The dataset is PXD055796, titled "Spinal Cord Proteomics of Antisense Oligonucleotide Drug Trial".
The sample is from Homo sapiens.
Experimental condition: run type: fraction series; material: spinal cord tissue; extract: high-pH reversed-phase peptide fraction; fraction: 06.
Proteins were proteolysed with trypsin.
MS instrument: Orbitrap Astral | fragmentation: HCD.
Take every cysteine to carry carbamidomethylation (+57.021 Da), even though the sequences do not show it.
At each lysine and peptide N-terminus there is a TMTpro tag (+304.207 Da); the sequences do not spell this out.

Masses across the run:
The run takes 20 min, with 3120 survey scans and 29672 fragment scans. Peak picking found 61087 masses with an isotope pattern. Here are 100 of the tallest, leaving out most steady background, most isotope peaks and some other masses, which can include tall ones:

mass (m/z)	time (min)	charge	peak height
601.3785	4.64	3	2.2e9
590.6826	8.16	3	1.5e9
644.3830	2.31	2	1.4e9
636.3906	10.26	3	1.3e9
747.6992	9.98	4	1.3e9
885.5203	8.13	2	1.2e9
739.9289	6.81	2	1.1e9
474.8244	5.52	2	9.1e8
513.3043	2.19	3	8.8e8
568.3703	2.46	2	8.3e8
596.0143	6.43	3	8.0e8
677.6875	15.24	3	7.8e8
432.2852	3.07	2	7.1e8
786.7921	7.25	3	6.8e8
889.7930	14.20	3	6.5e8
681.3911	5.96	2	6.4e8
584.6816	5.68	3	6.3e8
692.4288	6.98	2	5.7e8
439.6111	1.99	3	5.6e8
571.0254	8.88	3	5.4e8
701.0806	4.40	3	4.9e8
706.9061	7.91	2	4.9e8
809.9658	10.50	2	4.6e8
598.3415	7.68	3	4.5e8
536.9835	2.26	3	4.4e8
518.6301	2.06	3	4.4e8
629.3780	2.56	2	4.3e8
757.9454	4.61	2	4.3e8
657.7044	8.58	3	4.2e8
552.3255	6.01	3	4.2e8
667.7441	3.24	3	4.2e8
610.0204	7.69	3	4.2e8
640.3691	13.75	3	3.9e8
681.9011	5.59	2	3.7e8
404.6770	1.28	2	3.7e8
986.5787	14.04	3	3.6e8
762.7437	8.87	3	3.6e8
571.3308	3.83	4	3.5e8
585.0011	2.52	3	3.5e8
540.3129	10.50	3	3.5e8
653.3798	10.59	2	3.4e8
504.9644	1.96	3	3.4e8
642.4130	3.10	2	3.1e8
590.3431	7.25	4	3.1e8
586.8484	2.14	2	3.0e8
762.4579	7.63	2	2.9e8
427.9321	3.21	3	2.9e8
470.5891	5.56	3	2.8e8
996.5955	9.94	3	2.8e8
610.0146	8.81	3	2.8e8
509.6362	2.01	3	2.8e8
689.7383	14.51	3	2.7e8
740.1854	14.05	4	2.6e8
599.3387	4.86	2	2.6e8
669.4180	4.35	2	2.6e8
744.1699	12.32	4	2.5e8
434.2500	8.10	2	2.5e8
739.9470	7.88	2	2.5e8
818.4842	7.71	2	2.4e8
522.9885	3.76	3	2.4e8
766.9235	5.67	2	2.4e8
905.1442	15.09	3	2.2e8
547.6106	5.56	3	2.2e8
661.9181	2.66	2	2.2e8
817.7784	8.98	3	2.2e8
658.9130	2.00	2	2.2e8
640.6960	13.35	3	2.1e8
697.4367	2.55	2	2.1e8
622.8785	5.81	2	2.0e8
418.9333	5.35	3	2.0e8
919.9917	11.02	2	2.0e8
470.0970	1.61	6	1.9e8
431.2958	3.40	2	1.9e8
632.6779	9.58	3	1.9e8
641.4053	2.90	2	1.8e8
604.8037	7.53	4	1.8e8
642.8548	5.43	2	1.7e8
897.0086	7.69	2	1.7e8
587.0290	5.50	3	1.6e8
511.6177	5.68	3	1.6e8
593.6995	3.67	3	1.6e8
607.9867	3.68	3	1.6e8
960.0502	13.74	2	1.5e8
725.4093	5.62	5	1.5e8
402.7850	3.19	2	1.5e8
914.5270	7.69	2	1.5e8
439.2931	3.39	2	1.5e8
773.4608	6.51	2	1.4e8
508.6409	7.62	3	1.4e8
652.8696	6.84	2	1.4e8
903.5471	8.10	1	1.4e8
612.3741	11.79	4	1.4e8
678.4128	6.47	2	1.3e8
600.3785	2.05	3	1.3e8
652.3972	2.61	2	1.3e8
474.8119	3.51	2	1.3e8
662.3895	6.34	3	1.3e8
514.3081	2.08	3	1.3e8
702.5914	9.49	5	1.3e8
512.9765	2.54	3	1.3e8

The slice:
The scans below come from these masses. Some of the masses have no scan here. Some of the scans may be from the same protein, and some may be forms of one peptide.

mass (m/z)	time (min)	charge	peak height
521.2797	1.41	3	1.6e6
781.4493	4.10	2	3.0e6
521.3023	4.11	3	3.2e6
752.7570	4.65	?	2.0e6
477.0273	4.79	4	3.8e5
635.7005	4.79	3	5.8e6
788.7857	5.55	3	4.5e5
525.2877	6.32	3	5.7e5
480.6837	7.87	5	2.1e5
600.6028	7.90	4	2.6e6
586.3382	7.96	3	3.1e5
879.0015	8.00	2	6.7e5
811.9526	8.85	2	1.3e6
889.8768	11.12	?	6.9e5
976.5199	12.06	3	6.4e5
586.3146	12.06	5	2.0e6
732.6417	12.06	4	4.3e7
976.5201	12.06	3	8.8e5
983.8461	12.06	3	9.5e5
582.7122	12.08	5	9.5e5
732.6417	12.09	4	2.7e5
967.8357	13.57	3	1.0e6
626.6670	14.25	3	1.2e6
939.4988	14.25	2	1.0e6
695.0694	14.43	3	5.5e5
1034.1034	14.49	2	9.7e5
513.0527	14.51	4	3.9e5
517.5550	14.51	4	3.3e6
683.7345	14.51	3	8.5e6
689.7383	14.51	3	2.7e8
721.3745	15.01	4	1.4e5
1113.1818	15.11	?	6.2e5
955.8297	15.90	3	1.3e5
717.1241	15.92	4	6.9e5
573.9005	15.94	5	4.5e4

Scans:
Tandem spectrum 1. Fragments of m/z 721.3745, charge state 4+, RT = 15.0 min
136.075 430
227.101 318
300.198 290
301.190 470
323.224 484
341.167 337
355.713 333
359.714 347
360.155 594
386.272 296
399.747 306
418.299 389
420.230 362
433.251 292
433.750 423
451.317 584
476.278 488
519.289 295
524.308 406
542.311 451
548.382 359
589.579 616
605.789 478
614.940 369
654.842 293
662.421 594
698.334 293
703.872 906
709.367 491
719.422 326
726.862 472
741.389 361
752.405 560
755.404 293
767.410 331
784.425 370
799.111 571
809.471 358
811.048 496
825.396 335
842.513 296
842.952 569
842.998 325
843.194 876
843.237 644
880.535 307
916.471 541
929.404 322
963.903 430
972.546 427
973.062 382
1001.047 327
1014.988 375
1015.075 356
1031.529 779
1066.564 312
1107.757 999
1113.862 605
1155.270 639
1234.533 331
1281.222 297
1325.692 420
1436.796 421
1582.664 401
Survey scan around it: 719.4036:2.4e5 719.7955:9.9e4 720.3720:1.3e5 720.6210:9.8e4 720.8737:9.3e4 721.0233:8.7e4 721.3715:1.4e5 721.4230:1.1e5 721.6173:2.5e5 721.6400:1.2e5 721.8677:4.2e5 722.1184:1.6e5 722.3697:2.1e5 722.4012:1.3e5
Top candidate: FPLM[+15.9949]LDMYELCTPELQEK with an M+1 precursor, 0.45
Protein: Ubiquitin carboxyl-terminal hydrolase 14 (USP14, P54578), if the peptide is right
Matched peaks: Y immonium 136.08 | y1 451.32 | y6(2+) 524.31 | y8(2+) 654.84 | b3 662.42 | b4 809.47

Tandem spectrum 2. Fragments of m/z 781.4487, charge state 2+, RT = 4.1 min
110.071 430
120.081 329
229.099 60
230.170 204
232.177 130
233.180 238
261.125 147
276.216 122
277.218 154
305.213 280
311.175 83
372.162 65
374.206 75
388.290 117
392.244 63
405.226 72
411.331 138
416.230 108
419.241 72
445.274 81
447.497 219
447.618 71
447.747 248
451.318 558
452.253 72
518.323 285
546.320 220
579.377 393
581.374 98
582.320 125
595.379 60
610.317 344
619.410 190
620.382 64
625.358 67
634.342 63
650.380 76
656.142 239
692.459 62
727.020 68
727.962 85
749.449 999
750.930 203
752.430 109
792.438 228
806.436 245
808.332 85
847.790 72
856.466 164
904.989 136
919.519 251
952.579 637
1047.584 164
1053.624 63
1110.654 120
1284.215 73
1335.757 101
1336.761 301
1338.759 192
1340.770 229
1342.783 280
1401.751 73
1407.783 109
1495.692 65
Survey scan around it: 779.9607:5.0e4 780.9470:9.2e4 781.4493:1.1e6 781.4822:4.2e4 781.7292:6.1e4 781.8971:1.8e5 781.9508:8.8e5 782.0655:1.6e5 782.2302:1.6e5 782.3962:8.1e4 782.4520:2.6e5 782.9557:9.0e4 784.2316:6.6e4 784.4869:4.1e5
Top candidate: M[+15.9949]GTPYLQK, 0.99
Protein: Dynamin-1 (DNM1, Q05193)
Matched peaks: intact tag 305.21 | internal PYL 374.21 | b2-CH4SO 445.27 | y1 451.32 | b1 452.25 | b3-CH4SO 546.32 | y2 579.38 | a3 582.32 | b3 610.32 | y3 692.46 | precursor-CH4SO(2+) 749.45 | b5-CH4SO 806.44 | b6-CH4SO 919.52 | y5 952.58 | y6 1053.62 | y7 1110.65

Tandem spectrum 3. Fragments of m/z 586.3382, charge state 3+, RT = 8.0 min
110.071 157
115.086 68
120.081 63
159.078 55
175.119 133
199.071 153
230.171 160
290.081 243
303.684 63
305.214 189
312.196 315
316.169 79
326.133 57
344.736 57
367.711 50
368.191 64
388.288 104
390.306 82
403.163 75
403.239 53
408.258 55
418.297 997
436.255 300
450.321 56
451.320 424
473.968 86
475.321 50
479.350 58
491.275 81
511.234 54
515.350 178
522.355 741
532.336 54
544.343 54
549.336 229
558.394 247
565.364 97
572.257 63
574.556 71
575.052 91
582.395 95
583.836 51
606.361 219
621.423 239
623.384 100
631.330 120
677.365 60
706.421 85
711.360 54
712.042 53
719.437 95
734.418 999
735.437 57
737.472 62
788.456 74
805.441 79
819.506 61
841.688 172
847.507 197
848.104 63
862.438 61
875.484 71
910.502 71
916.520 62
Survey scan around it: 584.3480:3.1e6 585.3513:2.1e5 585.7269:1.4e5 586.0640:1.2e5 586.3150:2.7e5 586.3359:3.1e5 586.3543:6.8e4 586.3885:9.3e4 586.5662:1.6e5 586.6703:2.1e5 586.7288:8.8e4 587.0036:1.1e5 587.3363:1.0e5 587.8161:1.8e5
Top candidate: MIGQICEVAK, 0.99
Protein: Tuberin (TSC2, P49815)
Matched peaks: intact tag 305.21 | internal ICE 403.16 | a1 408.26 | b1 436.26 | y1 451.32 | y2 522.36 | b2 549.34 | b3 606.36 | y3 621.42 | a4 706.42 | b4 734.42 | a5 819.51 | b5 847.51 | y5 910.50

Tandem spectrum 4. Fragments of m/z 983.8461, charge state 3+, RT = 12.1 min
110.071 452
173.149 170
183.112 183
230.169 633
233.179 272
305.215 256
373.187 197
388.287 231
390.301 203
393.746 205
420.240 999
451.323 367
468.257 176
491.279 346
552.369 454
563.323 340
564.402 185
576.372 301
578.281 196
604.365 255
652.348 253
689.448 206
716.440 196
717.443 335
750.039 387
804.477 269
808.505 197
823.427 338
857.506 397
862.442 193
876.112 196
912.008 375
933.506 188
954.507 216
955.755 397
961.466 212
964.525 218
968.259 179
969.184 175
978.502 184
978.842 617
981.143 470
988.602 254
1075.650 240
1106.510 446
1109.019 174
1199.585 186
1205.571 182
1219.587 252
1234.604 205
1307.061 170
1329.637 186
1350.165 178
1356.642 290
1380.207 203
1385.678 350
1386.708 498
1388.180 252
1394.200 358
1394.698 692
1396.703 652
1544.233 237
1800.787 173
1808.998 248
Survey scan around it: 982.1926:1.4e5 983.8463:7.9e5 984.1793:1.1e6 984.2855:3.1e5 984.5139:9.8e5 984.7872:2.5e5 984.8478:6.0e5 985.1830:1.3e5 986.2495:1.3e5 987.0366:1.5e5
Top candidate: DALLSALSIQNYHLECNETK with a sodium ion in place of a proton (+21.982 Da) (unlocalised), 0.90
Protein: Spectrin beta chain, non-erythrocytic 1 (SPTBN1, Q01082)
Matched peaks: H immonium 110.07 | intact tag 305.22 | b1 420.24 | y1 451.32 | b2 491.28 | y2 552.37 | a3 576.37 | b3 604.37 | a4 689.45 | b4 717.44 | b5 804.48 | b6-H2O 857.51 | b7 988.60 | b8 1075.65 | y6 1106.51 | b18(2+) 1199.59 | y7 1219.59 | y8 1356.64

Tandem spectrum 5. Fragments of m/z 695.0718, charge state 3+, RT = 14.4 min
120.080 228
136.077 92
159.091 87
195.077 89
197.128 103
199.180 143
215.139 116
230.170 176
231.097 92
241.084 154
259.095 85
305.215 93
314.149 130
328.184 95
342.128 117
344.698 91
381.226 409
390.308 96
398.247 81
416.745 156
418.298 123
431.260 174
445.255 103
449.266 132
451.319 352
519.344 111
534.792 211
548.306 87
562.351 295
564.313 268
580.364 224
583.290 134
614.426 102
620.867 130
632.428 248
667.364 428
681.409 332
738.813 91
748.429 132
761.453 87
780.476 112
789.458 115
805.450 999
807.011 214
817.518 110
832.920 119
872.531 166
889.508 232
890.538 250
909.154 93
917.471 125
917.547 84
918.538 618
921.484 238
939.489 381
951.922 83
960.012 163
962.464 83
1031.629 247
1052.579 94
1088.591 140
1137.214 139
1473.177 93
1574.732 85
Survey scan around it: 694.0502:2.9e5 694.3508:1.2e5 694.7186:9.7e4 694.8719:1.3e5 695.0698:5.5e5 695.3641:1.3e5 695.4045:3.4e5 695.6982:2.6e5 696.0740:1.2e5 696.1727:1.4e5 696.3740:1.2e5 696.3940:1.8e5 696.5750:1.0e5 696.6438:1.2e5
Top candidate: no peptide assigned

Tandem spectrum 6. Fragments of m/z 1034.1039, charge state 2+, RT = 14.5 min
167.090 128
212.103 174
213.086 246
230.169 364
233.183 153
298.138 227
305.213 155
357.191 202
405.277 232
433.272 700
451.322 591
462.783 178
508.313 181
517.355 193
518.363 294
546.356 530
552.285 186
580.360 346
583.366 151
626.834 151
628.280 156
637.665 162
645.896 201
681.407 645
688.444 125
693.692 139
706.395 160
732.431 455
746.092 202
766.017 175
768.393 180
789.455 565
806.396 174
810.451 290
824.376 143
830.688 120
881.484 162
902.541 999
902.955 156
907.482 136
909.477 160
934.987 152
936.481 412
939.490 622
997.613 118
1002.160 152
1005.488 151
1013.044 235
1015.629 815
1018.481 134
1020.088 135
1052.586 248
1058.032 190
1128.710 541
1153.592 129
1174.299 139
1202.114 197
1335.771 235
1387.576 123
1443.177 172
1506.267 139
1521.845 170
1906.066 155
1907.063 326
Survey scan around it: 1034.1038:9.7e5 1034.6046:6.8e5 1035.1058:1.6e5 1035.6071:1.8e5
Top candidate: QLWGLLIEETEK, 0.99
Protein: Spectrin beta chain, non-erythrocytic 1 (SPTBN1, Q01082)
Matched peaks: intact tag 305.21 | internal LWG 357.19 | a1 405.28 | b1 433.27 | y1 451.32 | a2 518.36 | b2 546.36 | y2 580.36 | y3 681.41 | b3 732.43 | b4 789.46 | y4 810.45 | b5 902.54 | y5 939.49 | b6-H2O 997.61 | b6 1015.63 | y6 1052.59 | b7 1128.71 | y9 1335.77 | y10 1521.85

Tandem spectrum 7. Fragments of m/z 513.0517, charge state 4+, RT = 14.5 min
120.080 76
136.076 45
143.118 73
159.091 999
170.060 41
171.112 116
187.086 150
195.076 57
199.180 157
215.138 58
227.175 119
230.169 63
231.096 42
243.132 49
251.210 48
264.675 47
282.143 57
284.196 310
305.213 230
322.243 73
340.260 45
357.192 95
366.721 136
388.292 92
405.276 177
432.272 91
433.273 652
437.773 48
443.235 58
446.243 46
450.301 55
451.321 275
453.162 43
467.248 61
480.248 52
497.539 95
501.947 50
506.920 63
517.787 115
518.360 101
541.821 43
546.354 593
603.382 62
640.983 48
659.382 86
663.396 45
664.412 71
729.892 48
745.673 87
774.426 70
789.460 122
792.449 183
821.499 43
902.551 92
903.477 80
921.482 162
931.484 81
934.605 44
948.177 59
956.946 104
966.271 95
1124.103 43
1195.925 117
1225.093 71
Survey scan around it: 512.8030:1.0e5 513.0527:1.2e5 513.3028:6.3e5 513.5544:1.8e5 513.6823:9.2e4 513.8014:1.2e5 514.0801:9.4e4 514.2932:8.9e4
Compared with scan 6, the neutral mass is about 18.02 Da lighter. The peaks in common include that scan's b1, b2, b4, b5 and y1. Shifted by that mass: that scan's y3 to 663.40, y4 to 792.45, y5 to 921.48.
Top candidate: QLWGLLIEET[-18.0106]EK, 0.50; QLWGLLIEETE[-18.0106]K, 0.30; QLWGLLIEE[-18.0106]TEK, 0.05
The peaks do not settle the modification site.
Protein: Spectrin beta chain, non-erythrocytic 1 (SPTBN1, Q01082)
Matched peaks, taking the likeliest candidate: internal GL-CO 143.12 | W immonium 159.09 | internal GL 171.11 | internal LL-CO 199.18 | internal IE-CO 215.14 | internal LL 227.18 | internal IE 243.13 | internal GLL 284.20 | intact tag 305.21 | internal LLI 340.26 | internal LWG 357.19 | a1 405.28 | b1 433.27 | y1 451.32 | y6(2+) 517.79 | a2 518.36 | b2 546.35 | y9(2+) 659.38 | y3 663.40 | y4-H2O 774.43 | b4 789.46 | y4 792.45 | b5 902.55 | y5-H2O 903.48 | y5 921.48

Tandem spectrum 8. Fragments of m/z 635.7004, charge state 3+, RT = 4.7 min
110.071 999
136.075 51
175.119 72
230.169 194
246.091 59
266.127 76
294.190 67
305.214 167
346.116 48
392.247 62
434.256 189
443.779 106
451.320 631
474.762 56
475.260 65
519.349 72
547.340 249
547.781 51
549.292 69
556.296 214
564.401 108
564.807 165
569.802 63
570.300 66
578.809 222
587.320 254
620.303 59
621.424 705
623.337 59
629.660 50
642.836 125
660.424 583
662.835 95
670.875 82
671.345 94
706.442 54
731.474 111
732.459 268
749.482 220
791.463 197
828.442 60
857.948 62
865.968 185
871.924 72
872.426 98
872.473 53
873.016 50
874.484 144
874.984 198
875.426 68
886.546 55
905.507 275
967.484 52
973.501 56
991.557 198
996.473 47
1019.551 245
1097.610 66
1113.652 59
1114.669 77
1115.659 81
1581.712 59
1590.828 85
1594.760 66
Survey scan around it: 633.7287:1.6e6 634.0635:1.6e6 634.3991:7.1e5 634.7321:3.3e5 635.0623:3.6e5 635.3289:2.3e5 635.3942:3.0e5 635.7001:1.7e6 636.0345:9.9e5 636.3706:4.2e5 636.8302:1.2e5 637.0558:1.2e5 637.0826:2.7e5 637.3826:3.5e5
Top candidate: ELLMNNHQGIK, 0.99
Protein: Spectrin beta chain, non-erythrocytic 1 (SPTBN1, Q01082)
Matched peaks: H immonium 110.07 | internal MN 246.09 | intact tag 305.21 | b1 434.26 | y5(2+) 443.78 | y1 451.32 | a2 519.35 | b2 547.34 | y2 564.40 | b7-H2O(2+) 569.80 | b7-NH3(2+) 570.30 | b7(2+) 578.81 | y3 621.42 | y8(2+) 623.34 | b8(2+) 642.84 | b3 660.42 | b9-NH3(2+) 662.84 | b9(2+) 671.35 | y4-H2O 731.47 | y4-NH3 732.46 | y4 749.48 | b4 791.46 | y5 886.55 | b5 905.51 | a6 991.56 | b6 1019.55

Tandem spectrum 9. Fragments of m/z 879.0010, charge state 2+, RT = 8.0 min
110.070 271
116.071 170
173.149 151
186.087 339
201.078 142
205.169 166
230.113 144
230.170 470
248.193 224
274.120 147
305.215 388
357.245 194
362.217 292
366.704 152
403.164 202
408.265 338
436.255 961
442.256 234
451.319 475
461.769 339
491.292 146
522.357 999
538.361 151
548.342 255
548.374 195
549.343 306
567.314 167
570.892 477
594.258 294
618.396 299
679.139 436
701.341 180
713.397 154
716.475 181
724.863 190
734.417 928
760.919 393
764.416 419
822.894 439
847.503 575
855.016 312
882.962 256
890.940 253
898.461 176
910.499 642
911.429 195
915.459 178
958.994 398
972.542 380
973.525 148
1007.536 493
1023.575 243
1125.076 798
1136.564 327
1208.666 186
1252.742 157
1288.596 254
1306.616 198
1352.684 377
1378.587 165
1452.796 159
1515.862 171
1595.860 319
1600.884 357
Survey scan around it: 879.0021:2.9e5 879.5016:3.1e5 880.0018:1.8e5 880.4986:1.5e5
The same neutral mass as scan 3, in a different charge state and at about the same time. The peaks in common include scan 3's b1, b2, b4, b5, y1, y2 and y5.
Top candidate: MIGQICEVAK, 0.99
Protein: Tuberin (TSC2, P49815)
Matched peaks: intact tag 305.22 | internal ICE 403.16 | a1 408.27 | b1 436.26 | y1 451.32 | y2 522.36 | b2 549.34 | y7-H2O(2+) 567.31 | b4 734.42 | b5 847.50 | y5 910.50 | b6 1007.54 | y6 1023.58 | b7 1136.56 | y8 1208.67

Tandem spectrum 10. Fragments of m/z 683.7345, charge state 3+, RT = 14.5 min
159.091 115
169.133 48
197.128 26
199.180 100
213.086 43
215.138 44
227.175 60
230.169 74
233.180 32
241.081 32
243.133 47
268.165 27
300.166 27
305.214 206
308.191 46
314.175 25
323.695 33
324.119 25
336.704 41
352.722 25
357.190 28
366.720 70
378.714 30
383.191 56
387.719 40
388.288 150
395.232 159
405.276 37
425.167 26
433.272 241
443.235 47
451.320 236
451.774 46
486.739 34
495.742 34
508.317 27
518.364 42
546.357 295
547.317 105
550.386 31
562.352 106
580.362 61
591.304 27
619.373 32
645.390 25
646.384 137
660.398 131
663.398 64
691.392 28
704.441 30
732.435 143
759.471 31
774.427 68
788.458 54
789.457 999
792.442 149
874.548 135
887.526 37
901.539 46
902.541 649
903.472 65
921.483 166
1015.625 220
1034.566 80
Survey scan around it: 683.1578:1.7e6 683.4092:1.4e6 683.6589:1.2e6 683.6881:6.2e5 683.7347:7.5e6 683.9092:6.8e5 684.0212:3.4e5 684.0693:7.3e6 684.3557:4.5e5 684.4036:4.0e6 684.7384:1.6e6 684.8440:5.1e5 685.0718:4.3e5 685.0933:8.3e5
Relative to scan 6, the neutral mass is about 18.01 Da lighter. The peaks in common include scan 6's b1, b2, b3, b4, b5, b6, y1 and y2. Moved by the same mass: scan 6's y3 to 663.40, y4 to 792.44, y5 to 921.48, y6 to 1034.57.
Top candidate: QLWGLLIEET[-18.0106]EK, 0.85
Protein: Spectrin beta chain, non-erythrocytic 1 (SPTBN1, Q01082)
Matched peaks: W immonium 159.09 | internal LL-CO 199.18 | internal ET[-18.0106] 213.09 | internal IE-CO 215.14 | internal LL 227.18 | internal IE 243.13 | intact tag 305.21 | internal LWG 357.19 | y4-H2O(2+) 387.72 | a1 405.28 | b1 433.27 | y1 451.32 | a2 518.36 | b2 546.36 | y2-H2O 562.35 | y2 580.36 | y3-H2O 645.39 | y3 663.40 | a3 704.44 | b3 732.44 | y4-H2O 774.43 | b4 789.46 | y4 792.44 | a5 874.55 | b5 902.54 | y5-H2O 903.47 | y5 921.48 | b6 1015.63 | y6 1034.57

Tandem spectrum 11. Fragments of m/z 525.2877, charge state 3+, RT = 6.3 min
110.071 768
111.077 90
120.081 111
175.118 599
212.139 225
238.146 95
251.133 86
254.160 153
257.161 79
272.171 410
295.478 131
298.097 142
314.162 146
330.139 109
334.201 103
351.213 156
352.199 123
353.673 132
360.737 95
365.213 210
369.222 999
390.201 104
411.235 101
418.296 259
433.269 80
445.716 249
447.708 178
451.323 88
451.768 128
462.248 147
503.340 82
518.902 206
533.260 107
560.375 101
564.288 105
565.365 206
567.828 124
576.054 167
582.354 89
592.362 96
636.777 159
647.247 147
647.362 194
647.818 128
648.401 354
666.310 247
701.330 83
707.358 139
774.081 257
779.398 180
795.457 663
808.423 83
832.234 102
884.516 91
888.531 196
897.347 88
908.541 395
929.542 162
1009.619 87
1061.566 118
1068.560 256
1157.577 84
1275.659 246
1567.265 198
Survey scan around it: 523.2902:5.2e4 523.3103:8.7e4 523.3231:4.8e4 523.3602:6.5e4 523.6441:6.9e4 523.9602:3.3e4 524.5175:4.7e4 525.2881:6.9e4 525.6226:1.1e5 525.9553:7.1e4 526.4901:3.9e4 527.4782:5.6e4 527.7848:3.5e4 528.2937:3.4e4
Top candidate: LFTELCHPPR, 0.99
Protein: WD repeat and FYVE domain-containing protein 3 (WDFY3, Q8IZQ1)
Matched peaks: H immonium 110.07 | F immonium 120.08 | y1 175.12 | y2-H2O 254.16 | y2 272.17 | internal CH 298.10 | y3-H2O 351.21 | y3-NH3 352.20 | y3 369.22 | y6(2+) 390.20 | b1 418.30 | y7-H2O(2+) 445.72 | b2 565.37 | b3-H2O 648.40 | y5 666.31 | y6 779.40 | b4 795.46 | b5 908.54 | b6 1068.56

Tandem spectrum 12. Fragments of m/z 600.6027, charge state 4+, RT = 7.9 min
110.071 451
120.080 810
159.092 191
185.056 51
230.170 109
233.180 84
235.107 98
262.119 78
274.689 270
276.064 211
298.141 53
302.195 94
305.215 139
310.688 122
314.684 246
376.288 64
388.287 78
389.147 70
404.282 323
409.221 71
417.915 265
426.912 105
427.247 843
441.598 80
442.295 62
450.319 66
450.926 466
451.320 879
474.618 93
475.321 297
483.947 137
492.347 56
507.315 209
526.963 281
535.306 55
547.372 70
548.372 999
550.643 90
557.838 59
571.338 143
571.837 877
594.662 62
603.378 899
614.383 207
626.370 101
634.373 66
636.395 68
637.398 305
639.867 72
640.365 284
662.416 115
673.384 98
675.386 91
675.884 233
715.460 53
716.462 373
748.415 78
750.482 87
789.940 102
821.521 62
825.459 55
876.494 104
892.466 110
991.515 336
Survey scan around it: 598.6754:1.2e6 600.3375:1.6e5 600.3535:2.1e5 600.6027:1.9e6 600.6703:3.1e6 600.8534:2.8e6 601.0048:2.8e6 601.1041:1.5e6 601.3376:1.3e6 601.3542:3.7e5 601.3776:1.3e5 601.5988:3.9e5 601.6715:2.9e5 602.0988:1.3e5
Top candidate: KFEEHAVEALWK, 0.99
Protein: Tuberin (TSC2, P49815)
Matched peaks: H immonium 110.07 | F immonium 120.08 | W immonium 159.09 | intact tag 305.22 | y2-NH3(2+) 310.69 | b5(3+) 427.25 | b6(3+) 450.93 | y1 451.32 | b7(3+) 483.95 | b3(2+) 507.32 | b8(3+) 526.96 | b9(3+) 550.64 | b4(2+) 571.84 | y2 637.40 | b5(2+) 640.37 | b6(2+) 675.88 | y3 750.48 | b8(2+) 789.94 | y4 821.52 | b9(2+) 825.46
Likely co-fragmented peptide: VAQLCDFNPK, 3+, precursor 600.67. Ions: b2 475.32 | y2 548.37 | b3 603.38 | y3 662.42 | b4 716.46 | b5 876.49 | b6 991.52

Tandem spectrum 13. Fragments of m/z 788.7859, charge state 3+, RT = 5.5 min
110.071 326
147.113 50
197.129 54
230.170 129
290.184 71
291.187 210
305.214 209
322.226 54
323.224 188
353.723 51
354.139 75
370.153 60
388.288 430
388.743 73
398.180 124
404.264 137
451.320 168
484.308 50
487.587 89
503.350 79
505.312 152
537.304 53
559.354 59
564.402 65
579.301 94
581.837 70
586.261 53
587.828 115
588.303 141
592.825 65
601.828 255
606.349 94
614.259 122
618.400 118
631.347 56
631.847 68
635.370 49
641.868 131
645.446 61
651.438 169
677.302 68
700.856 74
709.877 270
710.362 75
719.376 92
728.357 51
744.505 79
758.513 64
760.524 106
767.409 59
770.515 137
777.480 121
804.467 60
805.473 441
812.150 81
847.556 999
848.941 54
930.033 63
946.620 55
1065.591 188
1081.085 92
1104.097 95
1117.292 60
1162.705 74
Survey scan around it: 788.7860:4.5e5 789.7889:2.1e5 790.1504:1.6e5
Top candidate: TAASGIPYHSEVPVSLK, 0.99
Protein: Spectrin beta chain, non-erythrocytic 1 (SPTBN1, Q01082)
Matched peaks: H immonium 110.07 | internal VP 197.13 | intact tag 305.21 | internal HSE 354.14 | internal PYH 398.18 | y1 451.32 | y2 564.40 | b9-H2O(2+) 592.83 | b9(2+) 601.83 | internal PYHSE 614.26 | b4 635.37 | y9-NH3(2+) 641.87 | y3 651.44 | b11-H2O(2+) 700.86 | b11(2+) 709.88 | a6 777.48 | b6 805.47 | y5 847.56 | y6 946.62 | b8 1065.59 | y8 1162.71

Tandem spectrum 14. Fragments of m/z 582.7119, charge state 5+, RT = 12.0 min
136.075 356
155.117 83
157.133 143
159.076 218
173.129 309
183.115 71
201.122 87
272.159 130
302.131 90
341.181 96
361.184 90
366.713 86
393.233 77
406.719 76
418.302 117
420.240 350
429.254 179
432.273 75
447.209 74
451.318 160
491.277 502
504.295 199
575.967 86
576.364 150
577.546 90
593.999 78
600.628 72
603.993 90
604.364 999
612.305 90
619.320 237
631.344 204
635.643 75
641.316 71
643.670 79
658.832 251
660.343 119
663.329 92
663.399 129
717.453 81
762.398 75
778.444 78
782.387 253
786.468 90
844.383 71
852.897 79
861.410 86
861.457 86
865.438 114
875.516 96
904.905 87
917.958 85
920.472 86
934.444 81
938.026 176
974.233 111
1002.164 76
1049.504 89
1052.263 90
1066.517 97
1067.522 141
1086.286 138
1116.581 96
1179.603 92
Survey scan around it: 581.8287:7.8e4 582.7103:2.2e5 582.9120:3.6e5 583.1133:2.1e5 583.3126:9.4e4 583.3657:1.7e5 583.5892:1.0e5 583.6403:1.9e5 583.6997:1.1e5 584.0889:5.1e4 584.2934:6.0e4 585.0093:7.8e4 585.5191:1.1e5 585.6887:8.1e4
Top candidate: DALLSALSIQNYHLECNET[-18.0106]K, 0.50; DALLSALSIQNYHLECNE[-18.0106]TK, 0.30; DALLSALSIQNYHLE[-18.0106]CNETK, 0.10
The peaks do not settle the modification site.
Protein: Spectrin beta chain, non-erythrocytic 1 (SPTBN1, Q01082)
Matched peaks, taking the likeliest candidate: Y immonium 136.08 | internal SA 159.08 | internal LS-CO 173.13 | internal LS 201.12 | internal LSA 272.16 | b1 420.24 | y1 451.32 | b2 491.28 | a3 576.36 | b3 604.36 | y12(3+) 612.31 | y13(3+) 641.32 | y8(2+) 658.83 | y3 663.40 | b4 717.45 | b5-H2O 786.47 | y11-NH3(2+) 852.90 | y11(2+) 861.41 | b6 875.52 | y12(2+) 917.96 | y6-NH3 1049.50 | y6 1066.52 | y7 1179.60

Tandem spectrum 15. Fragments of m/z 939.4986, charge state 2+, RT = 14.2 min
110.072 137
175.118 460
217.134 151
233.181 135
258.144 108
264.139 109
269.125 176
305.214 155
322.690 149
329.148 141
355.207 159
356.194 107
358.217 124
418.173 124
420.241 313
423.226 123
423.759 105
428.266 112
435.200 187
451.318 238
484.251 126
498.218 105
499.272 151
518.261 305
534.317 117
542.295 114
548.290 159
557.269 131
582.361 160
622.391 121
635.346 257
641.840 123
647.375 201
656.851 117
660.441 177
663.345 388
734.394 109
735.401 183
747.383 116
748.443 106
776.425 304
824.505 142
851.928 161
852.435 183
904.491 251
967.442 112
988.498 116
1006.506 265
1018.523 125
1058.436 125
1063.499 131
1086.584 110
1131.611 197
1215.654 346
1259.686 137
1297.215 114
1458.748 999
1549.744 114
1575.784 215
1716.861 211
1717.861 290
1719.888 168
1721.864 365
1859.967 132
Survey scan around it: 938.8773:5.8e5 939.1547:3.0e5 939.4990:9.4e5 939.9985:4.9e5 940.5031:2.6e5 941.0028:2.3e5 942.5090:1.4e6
Top candidate: DGWIQNLQALMER, 0.99
Protein: Tuberin (TSC2, P49815)
Matched peaks: y1 175.12 | intact tag 305.21 | internal IQN 356.19 | y3-NH3 418.17 | b1 420.24 | y3 435.20 | internal QNLQ 484.25 | y4 548.29 | a3 635.35 | b3 663.35 | y6 747.38 | b4 776.43 | b5 904.49 | b6 1018.52 | b7 1131.61 | y10 1215.65 | b8 1259.69 | y12 1458.75

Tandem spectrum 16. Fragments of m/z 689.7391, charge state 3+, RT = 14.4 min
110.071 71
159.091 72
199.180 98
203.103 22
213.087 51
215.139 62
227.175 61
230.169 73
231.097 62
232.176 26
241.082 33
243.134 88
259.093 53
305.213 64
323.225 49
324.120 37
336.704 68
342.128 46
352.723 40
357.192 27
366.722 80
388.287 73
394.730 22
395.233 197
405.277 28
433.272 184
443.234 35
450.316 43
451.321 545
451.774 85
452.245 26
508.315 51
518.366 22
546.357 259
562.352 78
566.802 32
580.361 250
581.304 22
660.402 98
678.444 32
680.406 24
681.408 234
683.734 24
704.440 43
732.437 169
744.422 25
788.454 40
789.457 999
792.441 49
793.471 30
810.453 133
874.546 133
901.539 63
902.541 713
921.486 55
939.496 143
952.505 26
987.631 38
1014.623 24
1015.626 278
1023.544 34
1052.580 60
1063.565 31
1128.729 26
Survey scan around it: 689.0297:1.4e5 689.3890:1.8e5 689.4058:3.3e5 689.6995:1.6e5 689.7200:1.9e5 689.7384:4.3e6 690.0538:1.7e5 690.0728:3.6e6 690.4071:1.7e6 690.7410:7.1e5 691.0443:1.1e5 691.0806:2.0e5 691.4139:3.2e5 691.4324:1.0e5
Same neutral mass as scan 6, at another charge and at about the same time. Recurring here: scan 6's b5, b6, y1, y2, y3, y4, y5 and y6.
Top candidate: QLWGLLIEETEK, 0.99
Protein: Spectrin beta chain, non-erythrocytic 1 (SPTBN1, Q01082)
Matched peaks: W immonium 159.09 | internal LL-CO 199.18 | internal ET-CO 203.10 | internal ET-H2O 213.09 | internal IE-CO 215.14 | internal LL 227.18 | internal ET 231.10 | internal EE-H2O 241.08 | internal IE 243.13 | internal EE 259.09 | intact tag 305.21 | internal LWG 357.19 | a1 405.28 | b1 433.27 | y1 451.32 | a2 518.37 | b2 546.36 | y2-H2O 562.35 | y2 580.36 | y3 681.41 | precursor-H2O(3+) 683.73 | a3 704.44 | b3 732.44 | b4 789.46 | y4-H2O 792.44 | y4 810.45 | a5 874.55 | b5 902.54 | y5-H2O 921.49 | y5 939.50 | a6 987.63 | b6 1015.63 | y6 1052.58

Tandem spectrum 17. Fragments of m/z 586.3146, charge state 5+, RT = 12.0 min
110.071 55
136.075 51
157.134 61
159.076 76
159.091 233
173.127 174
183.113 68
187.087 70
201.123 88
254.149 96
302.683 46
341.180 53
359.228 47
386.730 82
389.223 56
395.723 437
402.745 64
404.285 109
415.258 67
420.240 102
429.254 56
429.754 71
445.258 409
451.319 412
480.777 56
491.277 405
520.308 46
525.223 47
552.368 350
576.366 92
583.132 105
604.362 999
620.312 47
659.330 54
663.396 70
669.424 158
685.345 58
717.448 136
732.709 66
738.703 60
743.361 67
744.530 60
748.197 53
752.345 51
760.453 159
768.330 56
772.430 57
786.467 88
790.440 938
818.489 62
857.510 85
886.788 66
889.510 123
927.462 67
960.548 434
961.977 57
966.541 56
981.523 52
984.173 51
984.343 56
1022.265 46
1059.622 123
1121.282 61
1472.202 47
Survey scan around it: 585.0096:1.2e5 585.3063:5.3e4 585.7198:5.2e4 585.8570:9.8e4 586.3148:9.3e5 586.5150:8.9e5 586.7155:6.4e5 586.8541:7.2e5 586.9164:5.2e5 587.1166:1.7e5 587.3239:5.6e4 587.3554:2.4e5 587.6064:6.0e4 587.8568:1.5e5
Relative to scan 4, the neutral mass is about 21.98 Da lighter. Recurring here: scan 4's b1, b2, b3, b4, y1 and y2.
Top candidate: DALLSALSIQNYHLECNETK, 0.90
Protein: Spectrin beta chain, non-erythrocytic 1 (SPTBN1, Q01082)
Matched peaks: H immonium 110.07 | Y immonium 136.08 | y4-H2O(2+) 389.22 | b1 420.24 | y1 451.32 | b2 491.28 | y2 552.37 | a3 576.37 | b3 604.36 | y8-NH3(2+) 659.33 | y3-H2O 663.40 | b4 717.45 | b5-H2O 786.47 | b6-H2O 857.51

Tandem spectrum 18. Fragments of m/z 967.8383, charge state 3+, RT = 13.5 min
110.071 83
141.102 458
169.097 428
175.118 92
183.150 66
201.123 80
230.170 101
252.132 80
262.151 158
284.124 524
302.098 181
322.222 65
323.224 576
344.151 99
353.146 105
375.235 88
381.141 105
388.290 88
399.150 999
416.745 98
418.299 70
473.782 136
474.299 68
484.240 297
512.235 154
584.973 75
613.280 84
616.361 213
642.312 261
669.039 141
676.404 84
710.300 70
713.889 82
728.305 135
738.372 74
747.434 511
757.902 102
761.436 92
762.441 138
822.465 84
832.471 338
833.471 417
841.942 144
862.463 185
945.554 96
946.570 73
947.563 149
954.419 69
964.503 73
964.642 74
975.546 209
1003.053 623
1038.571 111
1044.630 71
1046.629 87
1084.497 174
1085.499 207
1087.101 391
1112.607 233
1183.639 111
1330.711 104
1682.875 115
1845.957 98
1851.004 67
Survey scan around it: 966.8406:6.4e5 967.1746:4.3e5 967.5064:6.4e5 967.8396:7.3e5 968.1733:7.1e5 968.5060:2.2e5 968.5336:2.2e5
Top candidate: LEVDAIVN[+0.9840]AANSSLLGGGGVDGCIHR with an M+2 precursor, 0.40; LEVDAIVNAAN[+0.9840]SSLLGGGGVDGCIHR with an M+2 precursor, 0.30
Protein: ADP-ribose glycohydrolase MACROD1 (MACROD1, Q9BQ69), if the peptide is right
Matched peaks, taking the likeliest candidate: H immonium 110.07 | y1 175.12 | b1 418.30 | y5 642.31 | b4 761.44 | b4 13C 762.44 | b5 832.47 | b5 13C 833.47 | b6 945.55 | b7 1044.63 | y11 1084.50 | y11 13C 1085.50

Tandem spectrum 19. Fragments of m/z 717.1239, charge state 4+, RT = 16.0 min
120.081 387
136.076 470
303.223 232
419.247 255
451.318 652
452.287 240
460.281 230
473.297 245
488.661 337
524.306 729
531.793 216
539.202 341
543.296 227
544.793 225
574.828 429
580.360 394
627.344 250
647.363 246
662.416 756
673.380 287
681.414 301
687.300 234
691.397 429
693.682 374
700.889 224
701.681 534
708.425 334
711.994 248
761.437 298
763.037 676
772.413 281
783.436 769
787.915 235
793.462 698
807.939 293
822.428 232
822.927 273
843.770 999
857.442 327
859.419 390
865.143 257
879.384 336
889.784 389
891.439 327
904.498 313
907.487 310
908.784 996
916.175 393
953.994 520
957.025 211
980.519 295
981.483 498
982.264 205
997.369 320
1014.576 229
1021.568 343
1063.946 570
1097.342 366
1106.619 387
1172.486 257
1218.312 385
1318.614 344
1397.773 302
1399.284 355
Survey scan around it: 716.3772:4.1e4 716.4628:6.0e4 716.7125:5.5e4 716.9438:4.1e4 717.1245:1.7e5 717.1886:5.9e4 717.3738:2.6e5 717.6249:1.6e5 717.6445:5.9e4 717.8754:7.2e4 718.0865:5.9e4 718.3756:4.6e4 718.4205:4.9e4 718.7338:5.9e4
Top candidate: FPLMLDMYELCTPELQEK, 0.99
Protein: Ubiquitin carboxyl-terminal hydrolase 14 (USP14, P54578)
Matched peaks: F immonium 120.08 | Y immonium 136.08 | y1 451.32 | b1 452.29 | y6(2+) 524.31 | y7(2+) 574.83 | y2 580.36 | b3 662.42 | y3-NH3 691.40 | y3 708.43 | b4 793.46 | y11(2+) 857.44 | b6 1021.57

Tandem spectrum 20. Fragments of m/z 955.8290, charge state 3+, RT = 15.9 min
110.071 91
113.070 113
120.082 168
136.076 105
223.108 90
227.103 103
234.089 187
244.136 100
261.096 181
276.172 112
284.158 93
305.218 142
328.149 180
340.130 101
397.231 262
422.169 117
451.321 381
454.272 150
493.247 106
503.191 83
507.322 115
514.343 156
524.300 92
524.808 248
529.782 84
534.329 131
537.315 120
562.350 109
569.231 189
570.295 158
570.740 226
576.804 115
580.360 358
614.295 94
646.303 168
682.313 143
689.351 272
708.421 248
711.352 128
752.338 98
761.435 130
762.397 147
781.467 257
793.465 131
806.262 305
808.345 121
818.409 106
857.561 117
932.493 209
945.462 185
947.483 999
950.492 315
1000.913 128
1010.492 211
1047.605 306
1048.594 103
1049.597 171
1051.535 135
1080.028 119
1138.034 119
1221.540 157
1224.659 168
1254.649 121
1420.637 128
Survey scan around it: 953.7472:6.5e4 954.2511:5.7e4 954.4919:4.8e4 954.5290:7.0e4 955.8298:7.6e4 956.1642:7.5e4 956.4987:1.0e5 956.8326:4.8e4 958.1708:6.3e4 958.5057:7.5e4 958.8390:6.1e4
The same neutral mass as scan 19, at another charge and at about the same time. Shared peaks include that scan's b4, y1, y2, y3 and y6(2+).
Top candidate: FPLMLDMYELCTPELQEK, 0.90
Protein: Ubiquitin carboxyl-terminal hydrolase 14 (USP14, P54578)
Matched peaks: F immonium 120.08 | Y immonium 136.08 | intact tag 305.22 | y1 451.32 | y6(2+) 524.30 | y2-H2O 562.35 | y2 580.36 | y3 708.42 | b4 793.47 | y6 1047.61

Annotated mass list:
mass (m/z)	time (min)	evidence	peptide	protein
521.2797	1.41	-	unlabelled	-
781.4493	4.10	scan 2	M[+15.9949]GTPYLQK	DNM1
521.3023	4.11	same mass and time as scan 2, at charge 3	M[+15.9949]GTPYLQK	DNM1
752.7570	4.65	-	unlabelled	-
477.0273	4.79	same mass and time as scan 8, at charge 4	ELLMNNHQGIK	SPTBN1
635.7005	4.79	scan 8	ELLMNNHQGIK	SPTBN1
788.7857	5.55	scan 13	TAASGIPYHSEVPVSLK	SPTBN1
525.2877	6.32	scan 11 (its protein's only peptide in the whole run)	LFTELCHPPR	WDFY3 (rests on one peptide)
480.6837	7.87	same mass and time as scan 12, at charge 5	KFEEHAVEALWK	TSC2
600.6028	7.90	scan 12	KFEEHAVEALWK	TSC2
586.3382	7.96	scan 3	MIGQICEVAK	TSC2
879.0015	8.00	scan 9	MIGQICEVAK	TSC2
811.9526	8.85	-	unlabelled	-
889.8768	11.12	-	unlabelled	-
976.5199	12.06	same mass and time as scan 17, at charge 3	DALLSALSIQNYHLECNETK	SPTBN1
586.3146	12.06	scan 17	DALLSALSIQNYHLECNETK	SPTBN1
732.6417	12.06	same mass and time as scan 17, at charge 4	DALLSALSIQNYHLECNETK	SPTBN1
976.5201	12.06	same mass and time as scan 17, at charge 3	DALLSALSIQNYHLECNETK	SPTBN1
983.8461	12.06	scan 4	DALLSALSIQNYHLECNETK, carrying a sodium ion in place of a proton (+21.982 Da) at an undetermined site	SPTBN1
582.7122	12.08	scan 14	DALLSALSIQNYHLECNET[-18.0106]K (site uncertain)	SPTBN1
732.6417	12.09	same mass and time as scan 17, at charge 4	DALLSALSIQNYHLECNETK	SPTBN1
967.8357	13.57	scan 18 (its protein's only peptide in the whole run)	LEVDAIVN[+0.9840]AANSSLLGGGGVDGCIHR with an M+2 precursor (only a guess)	MACROD1, if the peptide is right (rests on one peptide)
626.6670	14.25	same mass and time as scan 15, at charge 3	DGWIQNLQALMER	TSC2
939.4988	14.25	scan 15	DGWIQNLQALMER	TSC2
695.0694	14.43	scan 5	unlabelled	-
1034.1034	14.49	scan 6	QLWGLLIEETEK	SPTBN1
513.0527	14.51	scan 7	QLWGLLIEET[-18.0106]EK (site uncertain)	SPTBN1
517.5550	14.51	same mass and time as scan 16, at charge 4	QLWGLLIEETEK	SPTBN1
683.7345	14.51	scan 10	QLWGLLIEET[-18.0106]EK	SPTBN1
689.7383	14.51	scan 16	QLWGLLIEETEK	SPTBN1
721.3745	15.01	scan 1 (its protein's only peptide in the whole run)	FPLM[+15.9949]LDMYELCTPELQEK with an M+1 precursor (only a guess)	USP14, if the peptide is right (rests on one peptide)
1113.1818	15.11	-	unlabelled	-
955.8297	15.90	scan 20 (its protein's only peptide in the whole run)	FPLMLDMYELCTPELQEK	USP14 (rests on one peptide)
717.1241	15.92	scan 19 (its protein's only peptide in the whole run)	FPLMLDMYELCTPELQEK	USP14 (rests on one peptide)
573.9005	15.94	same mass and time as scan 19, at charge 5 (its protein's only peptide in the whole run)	FPLMLDMYELCTPELQEK	USP14 (rests on one peptide)

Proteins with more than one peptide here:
- Scans 3, 9, 12 and 15: 3 peptides of Tuberin (TSC2, P49815). These scans cover residues 60-69, 72-83 and 439-451 of its 1807 residues.
- Scans 4, 6, 7, 8, 10, 13, 14, 16 and 17: 4 peptides of Spectrin beta chain, non-erythrocytic 1 (SPTBN1, Q01082). These scans cover residues 949-968, 1572-1583, 1947-1957 and 2242-2258 of its 2364 residues.